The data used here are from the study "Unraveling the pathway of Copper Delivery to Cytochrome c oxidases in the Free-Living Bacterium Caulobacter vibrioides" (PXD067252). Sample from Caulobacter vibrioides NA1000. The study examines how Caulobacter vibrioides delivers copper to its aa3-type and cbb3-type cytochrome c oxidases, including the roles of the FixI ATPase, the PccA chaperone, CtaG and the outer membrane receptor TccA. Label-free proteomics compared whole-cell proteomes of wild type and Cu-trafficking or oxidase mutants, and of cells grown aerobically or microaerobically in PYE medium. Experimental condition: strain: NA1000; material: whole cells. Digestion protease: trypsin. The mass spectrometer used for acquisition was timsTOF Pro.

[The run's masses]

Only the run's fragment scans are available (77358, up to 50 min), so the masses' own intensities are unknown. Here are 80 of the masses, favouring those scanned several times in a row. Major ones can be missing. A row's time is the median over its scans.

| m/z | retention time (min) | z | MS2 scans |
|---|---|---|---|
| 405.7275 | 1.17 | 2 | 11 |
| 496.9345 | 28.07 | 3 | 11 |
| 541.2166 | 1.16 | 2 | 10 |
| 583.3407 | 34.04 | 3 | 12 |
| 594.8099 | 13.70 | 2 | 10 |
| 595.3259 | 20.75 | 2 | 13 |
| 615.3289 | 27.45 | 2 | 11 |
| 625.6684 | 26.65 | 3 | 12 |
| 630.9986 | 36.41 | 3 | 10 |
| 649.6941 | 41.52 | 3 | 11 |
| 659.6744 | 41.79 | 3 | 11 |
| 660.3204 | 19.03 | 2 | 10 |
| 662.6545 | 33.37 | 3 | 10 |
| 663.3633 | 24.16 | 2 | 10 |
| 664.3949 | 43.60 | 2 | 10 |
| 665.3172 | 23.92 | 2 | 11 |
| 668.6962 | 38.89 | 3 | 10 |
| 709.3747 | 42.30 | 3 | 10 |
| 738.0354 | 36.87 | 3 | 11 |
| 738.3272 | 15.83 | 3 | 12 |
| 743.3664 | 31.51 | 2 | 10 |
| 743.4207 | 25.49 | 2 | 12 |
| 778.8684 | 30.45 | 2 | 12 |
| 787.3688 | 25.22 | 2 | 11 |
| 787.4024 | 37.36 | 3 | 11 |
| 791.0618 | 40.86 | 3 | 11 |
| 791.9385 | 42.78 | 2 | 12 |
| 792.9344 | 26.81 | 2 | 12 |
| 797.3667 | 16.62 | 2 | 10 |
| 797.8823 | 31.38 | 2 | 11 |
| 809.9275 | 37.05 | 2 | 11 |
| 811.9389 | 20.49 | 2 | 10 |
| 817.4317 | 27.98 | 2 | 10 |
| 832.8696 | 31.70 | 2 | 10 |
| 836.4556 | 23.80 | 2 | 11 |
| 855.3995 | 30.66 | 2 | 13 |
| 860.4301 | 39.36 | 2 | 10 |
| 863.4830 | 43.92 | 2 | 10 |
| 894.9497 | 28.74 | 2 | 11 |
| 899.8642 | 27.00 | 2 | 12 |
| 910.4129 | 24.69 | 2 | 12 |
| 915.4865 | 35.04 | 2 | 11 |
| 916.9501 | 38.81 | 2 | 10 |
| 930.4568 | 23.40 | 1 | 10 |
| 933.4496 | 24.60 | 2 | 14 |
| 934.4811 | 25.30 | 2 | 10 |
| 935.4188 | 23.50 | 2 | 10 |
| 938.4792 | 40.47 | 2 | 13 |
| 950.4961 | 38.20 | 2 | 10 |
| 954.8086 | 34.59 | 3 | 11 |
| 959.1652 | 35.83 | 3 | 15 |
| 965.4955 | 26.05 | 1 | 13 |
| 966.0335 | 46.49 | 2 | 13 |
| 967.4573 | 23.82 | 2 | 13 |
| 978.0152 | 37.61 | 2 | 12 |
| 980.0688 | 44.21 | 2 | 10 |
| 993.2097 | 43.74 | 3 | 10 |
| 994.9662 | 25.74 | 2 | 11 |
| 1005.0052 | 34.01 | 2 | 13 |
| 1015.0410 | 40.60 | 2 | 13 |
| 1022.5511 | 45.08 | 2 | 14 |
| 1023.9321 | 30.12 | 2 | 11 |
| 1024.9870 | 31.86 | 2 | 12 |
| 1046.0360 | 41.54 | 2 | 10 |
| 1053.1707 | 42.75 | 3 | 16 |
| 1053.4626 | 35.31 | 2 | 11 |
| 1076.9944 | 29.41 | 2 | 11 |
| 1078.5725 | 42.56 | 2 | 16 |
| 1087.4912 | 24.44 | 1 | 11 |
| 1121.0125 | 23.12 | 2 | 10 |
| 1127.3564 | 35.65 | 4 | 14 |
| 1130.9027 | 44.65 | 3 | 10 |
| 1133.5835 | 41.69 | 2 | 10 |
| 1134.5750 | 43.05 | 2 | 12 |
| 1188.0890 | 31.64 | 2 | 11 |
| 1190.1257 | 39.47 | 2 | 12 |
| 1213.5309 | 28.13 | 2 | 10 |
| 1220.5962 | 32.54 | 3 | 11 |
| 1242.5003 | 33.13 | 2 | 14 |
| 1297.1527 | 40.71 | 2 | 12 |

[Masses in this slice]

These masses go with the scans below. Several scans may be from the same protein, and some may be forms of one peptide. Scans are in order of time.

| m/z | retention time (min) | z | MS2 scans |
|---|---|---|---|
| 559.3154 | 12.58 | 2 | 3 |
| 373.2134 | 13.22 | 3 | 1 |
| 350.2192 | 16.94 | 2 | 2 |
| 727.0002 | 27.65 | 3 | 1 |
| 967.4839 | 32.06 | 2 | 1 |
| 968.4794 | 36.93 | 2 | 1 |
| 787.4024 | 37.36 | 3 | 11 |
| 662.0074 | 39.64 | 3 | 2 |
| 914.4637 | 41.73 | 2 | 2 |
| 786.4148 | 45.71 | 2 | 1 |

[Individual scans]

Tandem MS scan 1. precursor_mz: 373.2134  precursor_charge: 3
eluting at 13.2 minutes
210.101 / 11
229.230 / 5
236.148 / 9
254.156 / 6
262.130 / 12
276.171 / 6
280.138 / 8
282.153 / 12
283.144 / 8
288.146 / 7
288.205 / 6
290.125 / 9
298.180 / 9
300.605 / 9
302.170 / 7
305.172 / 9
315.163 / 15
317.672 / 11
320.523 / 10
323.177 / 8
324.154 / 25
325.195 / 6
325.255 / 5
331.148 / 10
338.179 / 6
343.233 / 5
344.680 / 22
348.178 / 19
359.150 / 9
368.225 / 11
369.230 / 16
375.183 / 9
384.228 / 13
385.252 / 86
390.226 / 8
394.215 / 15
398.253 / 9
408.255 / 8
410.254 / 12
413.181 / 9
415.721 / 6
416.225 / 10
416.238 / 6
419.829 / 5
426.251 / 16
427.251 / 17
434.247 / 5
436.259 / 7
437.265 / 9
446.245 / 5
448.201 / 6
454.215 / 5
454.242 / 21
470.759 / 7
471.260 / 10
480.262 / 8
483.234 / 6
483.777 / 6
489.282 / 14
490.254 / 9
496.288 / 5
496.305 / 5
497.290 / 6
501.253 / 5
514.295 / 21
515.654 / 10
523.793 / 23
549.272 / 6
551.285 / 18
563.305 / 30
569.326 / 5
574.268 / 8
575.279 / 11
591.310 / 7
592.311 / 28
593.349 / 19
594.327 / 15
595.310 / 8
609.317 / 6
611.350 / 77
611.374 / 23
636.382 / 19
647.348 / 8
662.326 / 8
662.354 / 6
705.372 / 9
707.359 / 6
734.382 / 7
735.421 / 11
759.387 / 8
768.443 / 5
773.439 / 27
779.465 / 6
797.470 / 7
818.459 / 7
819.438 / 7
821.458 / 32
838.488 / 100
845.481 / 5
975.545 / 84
Peaks accounted for:
262.130 b3-18
280.138 b3
288.205 y2
324.154 int(PEP)
325.195 int(ARP)
368.225 y3-17
384.228 y6^2+
385.252 y3
415.721 b8^2+
454.242 int(ARPE)
490.254 b5-17
496.288 y4-18
514.295 y4
523.793 y9^2+
593.349 y5-18
594.327 y5-17
611.350 y5
821.458 y7-17
838.488 y7
975.545 y8
Suggested sequence: AAHARPEPLR
Confidence in the match: 99%
Could also be: -

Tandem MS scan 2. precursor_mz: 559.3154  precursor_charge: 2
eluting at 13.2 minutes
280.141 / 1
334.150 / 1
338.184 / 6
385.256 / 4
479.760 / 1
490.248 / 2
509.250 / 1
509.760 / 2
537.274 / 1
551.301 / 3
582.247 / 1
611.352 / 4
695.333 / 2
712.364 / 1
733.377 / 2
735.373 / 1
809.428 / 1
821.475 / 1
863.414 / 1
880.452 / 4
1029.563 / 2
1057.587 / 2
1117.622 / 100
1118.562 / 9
The same neutral mass as scan 1, in a different charge state and at about the same time. The peaks in common include that scan's b3, y3 and y5.
Peaks accounted for:
280.141 b3
385.256 y3
479.760 y8-17^2+
490.248 b5-17
611.352 y5
733.377 b7
821.475 y7-17
1029.563 y9-17
1117.622 p
Suggested sequence: AAHARPEPLR
Confidence in the match: 90%
Could also be: -

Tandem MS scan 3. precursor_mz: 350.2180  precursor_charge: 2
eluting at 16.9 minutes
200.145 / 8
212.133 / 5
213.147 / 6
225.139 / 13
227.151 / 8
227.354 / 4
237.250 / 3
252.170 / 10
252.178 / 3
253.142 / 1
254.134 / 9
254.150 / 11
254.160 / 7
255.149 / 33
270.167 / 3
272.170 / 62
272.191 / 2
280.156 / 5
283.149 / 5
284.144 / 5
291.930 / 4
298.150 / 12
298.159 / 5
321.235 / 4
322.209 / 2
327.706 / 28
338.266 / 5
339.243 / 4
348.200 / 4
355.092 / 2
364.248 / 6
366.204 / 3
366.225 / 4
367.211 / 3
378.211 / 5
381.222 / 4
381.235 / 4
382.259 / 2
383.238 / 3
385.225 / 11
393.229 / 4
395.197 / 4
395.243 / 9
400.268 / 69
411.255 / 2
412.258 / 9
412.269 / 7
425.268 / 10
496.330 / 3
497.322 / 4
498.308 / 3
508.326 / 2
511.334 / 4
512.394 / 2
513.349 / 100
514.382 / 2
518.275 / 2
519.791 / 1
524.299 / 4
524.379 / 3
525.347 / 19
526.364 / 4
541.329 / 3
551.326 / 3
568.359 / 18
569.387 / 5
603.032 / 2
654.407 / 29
Peaks accounted for: no ion series assigned
Suggested sequence: unidentified

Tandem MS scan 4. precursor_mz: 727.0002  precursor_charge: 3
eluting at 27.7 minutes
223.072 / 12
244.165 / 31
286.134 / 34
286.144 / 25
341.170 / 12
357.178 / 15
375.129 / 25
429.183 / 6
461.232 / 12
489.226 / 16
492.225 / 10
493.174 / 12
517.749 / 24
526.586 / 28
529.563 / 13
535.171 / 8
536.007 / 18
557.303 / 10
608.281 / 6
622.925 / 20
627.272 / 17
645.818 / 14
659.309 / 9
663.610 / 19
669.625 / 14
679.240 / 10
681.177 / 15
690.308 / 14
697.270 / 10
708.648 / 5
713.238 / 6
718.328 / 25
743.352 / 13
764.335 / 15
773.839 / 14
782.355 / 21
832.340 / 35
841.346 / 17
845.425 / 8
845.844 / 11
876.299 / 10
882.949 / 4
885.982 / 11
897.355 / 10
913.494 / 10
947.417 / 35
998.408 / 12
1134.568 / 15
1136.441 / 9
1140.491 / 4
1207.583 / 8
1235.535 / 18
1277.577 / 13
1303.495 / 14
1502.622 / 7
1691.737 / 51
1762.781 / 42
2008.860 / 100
Peaks accounted for:
244.165 y2
286.144 b3
718.328 y12^2+
773.839 y13-17^2+
782.355 y13^2+
947.417 y16^2+
1140.491 y9
1277.577 y10
1691.737 y14
1762.781 y15
2008.860 y17
Suggested sequence: GIDMAQQGTHPNHWC(cam)MAPK
Confidence in the match: 90%
Could also be: -

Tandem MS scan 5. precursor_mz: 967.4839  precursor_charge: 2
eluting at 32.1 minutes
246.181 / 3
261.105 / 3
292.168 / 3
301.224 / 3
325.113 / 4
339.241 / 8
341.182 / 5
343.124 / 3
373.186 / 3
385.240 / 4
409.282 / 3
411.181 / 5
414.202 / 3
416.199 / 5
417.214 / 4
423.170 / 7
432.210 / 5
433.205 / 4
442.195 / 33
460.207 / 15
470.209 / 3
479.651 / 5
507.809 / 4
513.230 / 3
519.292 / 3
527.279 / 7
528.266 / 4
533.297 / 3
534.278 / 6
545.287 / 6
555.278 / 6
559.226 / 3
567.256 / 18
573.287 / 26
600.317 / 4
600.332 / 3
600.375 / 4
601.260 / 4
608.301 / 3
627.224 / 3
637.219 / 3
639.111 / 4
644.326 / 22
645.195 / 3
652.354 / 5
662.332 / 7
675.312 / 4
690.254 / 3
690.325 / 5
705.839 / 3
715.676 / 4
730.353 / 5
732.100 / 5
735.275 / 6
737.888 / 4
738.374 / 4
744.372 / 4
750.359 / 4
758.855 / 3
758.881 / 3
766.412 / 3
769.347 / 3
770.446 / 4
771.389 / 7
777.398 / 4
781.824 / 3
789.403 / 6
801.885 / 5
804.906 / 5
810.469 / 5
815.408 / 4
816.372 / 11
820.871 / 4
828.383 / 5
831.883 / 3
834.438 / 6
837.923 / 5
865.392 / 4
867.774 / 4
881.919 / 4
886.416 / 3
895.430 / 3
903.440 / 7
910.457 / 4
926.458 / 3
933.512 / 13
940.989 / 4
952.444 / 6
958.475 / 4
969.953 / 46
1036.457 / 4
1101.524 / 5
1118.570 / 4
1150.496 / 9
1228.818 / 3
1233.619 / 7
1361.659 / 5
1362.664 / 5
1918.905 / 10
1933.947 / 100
Peaks accounted for: no ion series assigned
Suggested sequence: unknown

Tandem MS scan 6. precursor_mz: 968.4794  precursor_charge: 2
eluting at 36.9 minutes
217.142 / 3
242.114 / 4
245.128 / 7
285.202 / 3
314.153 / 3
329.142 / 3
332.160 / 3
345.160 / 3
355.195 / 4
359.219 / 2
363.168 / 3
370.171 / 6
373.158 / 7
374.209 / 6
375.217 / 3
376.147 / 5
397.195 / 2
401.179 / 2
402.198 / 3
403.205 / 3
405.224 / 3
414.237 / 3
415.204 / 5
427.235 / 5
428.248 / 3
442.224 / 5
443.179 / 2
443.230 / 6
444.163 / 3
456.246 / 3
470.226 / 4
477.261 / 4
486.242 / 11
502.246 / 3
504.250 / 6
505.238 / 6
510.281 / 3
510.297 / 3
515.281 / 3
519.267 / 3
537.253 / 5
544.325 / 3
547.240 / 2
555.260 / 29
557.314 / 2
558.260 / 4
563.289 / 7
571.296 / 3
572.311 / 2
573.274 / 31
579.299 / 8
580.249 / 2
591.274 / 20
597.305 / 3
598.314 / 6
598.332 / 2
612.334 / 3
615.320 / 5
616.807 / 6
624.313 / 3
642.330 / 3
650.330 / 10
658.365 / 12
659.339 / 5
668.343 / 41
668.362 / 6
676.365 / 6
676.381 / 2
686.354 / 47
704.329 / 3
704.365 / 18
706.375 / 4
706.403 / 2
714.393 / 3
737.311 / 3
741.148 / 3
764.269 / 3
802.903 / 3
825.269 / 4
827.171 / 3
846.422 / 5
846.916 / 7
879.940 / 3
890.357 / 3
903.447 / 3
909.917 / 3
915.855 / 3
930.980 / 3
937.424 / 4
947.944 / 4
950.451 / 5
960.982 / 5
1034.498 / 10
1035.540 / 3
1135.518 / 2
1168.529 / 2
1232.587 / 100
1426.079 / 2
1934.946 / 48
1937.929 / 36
Peaks accounted for:
245.128 b2
314.153 b3-18
332.160 b3
374.209 y3
376.147 int(PYD)
415.204 b4-18
486.242 b5-18
504.250 b5
544.325 y5
573.274 b6-18
591.274 b6
616.807 y11^2+
642.330 y6-17
659.339 y6
676.365 a7
686.354 b7-18
704.365 b7
802.903 y15^2+
846.422 y16^2+
937.424 y8
1034.498 y9
1135.518 y10
1232.587 y11
Suggested sequence: MISTASIPTPYDDAVQAR
Confidence in the match: 99%
Could also be: -

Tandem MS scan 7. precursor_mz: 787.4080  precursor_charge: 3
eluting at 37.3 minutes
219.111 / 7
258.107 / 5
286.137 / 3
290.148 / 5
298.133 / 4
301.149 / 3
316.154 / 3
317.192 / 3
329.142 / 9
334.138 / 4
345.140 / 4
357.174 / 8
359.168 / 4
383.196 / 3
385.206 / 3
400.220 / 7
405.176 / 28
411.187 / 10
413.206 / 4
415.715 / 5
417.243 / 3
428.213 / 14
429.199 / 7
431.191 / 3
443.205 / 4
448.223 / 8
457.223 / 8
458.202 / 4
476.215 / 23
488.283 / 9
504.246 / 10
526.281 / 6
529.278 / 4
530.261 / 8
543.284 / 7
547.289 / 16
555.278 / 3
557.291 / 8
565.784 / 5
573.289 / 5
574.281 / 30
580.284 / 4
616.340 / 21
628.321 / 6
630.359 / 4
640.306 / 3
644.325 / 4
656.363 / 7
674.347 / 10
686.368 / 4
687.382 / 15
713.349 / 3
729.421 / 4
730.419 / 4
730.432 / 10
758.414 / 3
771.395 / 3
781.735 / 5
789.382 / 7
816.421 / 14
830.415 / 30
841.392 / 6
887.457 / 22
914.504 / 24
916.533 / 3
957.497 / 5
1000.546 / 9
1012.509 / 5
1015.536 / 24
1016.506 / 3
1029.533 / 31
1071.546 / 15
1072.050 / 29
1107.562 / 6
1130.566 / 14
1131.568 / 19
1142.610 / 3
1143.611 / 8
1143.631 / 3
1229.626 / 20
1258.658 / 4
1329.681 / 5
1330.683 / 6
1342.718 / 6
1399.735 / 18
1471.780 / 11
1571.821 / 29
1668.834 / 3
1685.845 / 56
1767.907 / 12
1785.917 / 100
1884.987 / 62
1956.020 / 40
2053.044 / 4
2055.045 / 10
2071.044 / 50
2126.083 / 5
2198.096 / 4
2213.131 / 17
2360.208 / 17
Peaks accounted for: no ion series assigned
Suggested sequence: not identified
A peptide near this m/z would explain some peaks: LTSEAALAEGALEAAR (2+), giving y3 317.192, b6 573.289, y6 630.359, b7 686.368, y7 687.382, y8 816.421, y9 887.457, y10 1000.546, y12 1142.610

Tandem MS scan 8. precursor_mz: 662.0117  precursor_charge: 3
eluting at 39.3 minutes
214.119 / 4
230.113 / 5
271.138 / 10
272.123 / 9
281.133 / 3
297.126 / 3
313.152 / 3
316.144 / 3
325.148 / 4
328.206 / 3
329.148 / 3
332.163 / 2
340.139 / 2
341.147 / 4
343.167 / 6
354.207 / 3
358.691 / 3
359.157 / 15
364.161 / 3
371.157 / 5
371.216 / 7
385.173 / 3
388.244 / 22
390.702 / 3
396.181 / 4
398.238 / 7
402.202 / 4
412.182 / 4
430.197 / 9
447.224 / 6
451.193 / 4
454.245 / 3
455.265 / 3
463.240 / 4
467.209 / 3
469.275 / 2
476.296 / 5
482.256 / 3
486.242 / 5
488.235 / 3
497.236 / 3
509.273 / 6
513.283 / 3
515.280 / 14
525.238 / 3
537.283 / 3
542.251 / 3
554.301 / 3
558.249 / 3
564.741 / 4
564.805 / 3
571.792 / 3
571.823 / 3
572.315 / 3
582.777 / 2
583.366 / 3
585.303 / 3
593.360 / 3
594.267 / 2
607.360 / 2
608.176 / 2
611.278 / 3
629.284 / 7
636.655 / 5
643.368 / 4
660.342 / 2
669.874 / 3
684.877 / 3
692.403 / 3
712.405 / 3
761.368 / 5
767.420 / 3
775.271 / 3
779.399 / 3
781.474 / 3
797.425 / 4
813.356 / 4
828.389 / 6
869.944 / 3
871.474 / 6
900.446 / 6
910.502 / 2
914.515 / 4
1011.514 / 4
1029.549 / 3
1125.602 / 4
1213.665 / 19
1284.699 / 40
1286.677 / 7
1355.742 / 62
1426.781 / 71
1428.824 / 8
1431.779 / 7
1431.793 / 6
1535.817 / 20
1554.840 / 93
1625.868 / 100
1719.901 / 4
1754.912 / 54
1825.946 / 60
Peaks accounted for:
214.119 int(AAA)
230.113 b3
272.123 int(AAE)
329.148 int(EAQ)
341.147 b4-18
358.691 y7^2+
359.157 b4
371.216 y3-17
388.244 y3
402.202 a5
412.182 b5-18
430.197 b5
486.242 y4-17
515.280 y10^2+
558.249 b6
571.823 y11^2+
611.278 b7-18
629.284 b7
828.389 y8-17
1011.514 y10-18
1029.549 y10
1125.602 y11-17
1213.665 y12
1284.699 y13
1355.742 y14
1426.781 y15
1554.840 y16
1625.868 y17
1754.912 y18
1825.946 y19
Suggested sequence: SAAEAQAAAALLAEAAADGRR
Confidence in the match: 99%
Could also be: -

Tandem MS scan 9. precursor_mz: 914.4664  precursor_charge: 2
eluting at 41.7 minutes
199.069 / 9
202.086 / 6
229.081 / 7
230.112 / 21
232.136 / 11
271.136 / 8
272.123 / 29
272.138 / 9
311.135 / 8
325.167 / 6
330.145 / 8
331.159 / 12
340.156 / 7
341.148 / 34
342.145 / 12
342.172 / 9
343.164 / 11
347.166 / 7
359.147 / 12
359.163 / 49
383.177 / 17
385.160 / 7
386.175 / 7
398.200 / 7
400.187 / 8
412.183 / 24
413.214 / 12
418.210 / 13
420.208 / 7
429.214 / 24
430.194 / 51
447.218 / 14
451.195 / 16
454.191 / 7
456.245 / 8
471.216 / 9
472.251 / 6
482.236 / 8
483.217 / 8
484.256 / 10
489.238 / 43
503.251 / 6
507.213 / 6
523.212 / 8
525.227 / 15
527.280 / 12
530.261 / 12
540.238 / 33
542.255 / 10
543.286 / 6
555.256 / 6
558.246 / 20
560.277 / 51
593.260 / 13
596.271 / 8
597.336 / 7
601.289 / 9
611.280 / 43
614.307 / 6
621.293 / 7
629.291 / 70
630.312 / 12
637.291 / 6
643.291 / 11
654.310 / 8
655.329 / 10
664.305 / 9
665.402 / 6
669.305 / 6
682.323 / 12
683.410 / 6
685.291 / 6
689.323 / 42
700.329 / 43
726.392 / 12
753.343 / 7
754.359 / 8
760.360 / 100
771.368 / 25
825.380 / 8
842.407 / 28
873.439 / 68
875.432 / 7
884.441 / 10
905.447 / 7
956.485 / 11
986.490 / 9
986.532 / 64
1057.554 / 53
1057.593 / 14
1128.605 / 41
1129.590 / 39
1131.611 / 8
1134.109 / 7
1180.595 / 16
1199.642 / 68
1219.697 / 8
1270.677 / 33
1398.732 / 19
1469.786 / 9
Compared with scan 8, the neutral mass is about 156.10 Da lighter. The peaks in common include that scan's b3, b4, b5, b6 and b7. Moved by the same mass: that scan's y10 to 873.439 (y9 here), y12 to 1057.554 (y11 here), y13 to 1128.605 (y12 here), y14 to 1199.642 (y13 here), y15 to 1270.677 (y14 here).
Peaks accounted for:
230.112 b3
232.136 y2
272.123 int(AAE)
330.145 y3-17
341.148 b4-18
343.164 int(AAEA)
347.166 y3
359.163 b4
400.187 y4-18
412.183 b5-18
418.210 y4
430.194 b5
489.238 y5
530.261 a6
540.238 b6-18
558.246 b6
560.277 y6
611.280 b7-18
629.291 b7
682.323 b8-18
689.323 y7
700.329 b8
726.392 y16-18^2+
753.343 b9-18
760.360 y8
771.368 b9
825.380 b10-17
842.407 b10
873.439 y9
905.447 p-18^2+
986.532 y10
1057.554 y11
1128.605 y12
1199.642 y13
1270.677 y14
1398.732 y15
1469.786 y16
Suggested sequence: SAAEAQAAAALLAEAAADGR
Confidence in the match: 99%
Could also be: -

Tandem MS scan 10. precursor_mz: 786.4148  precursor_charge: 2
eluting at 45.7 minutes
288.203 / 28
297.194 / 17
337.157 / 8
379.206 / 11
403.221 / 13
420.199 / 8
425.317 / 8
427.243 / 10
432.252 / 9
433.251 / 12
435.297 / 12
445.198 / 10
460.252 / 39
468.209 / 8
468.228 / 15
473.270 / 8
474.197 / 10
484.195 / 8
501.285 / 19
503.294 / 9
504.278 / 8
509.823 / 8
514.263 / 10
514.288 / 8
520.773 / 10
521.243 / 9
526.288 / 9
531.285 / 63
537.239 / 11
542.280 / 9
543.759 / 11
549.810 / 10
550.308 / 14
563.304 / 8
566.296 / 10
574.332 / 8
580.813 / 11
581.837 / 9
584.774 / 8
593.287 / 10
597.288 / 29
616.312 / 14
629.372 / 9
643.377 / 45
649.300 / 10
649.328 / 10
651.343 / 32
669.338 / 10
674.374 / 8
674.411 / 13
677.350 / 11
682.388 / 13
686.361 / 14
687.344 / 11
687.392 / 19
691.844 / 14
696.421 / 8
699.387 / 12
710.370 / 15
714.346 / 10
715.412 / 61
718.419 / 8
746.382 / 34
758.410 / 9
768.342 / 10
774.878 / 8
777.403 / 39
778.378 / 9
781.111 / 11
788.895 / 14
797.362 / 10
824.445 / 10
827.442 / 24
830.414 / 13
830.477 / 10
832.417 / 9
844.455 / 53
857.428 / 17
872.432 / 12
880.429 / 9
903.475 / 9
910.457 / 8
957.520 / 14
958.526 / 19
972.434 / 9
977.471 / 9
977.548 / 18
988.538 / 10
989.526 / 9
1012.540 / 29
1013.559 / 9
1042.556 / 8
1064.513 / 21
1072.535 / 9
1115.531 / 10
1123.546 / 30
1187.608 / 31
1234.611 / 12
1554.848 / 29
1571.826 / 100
Peaks accounted for:
288.203 y2
460.252 y4
514.263 y5-17
531.285 y5
597.288 b6-18
710.370 b7-18
715.412 y7
844.455 y8
857.428 b8
910.457 b9-18
1571.826 p
Suggested sequence: LGTIDDLEALAGDLR
Confidence in the match: 99%
Could also be: -

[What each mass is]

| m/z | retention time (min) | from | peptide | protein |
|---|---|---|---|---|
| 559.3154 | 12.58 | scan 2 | AAHARPEPLR | Amylosucrase SucB (A0A0H3C6Q6) |
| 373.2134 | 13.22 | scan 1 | AAHARPEPLR | Amylosucrase SucB (A0A0H3C6Q6) |
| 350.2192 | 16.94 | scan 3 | unknown | - |
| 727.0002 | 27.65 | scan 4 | GIDMAQQGTHPNHWC(cam)MAPK | Cytosine-specific methyltransferase (A0A0H3C5I3) |
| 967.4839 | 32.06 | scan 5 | unknown | - |
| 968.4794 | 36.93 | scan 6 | MISTASIPTPYDDAVQAR | Amylosucrase SucB (A0A0H3C6Q6) |
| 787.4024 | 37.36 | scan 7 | unknown | - |
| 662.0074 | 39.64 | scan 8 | SAAEAQAAAALLAEAAADGRR | hdaA |
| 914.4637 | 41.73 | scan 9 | SAAEAQAAAALLAEAAADGR | hdaA |
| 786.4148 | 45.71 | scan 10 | LGTIDDLEALAGDLR | Amylosucrase SucB (A0A0H3C6Q6) |

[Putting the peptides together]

- Scans 1, 2, 6 and 10: 3 peptides of Amylosucrase SucB (CCNA_01193, A0A0H3C6Q6). These scans cover residues 1-18, 54-63 and 142-156 of its 609 residues.
- Scans 8 and 9: 2 peptides of Chromosome replication regulator protein HdaA (hdaA, A0A0H3C884). These scans cover residues 191-211 of its 230 residues.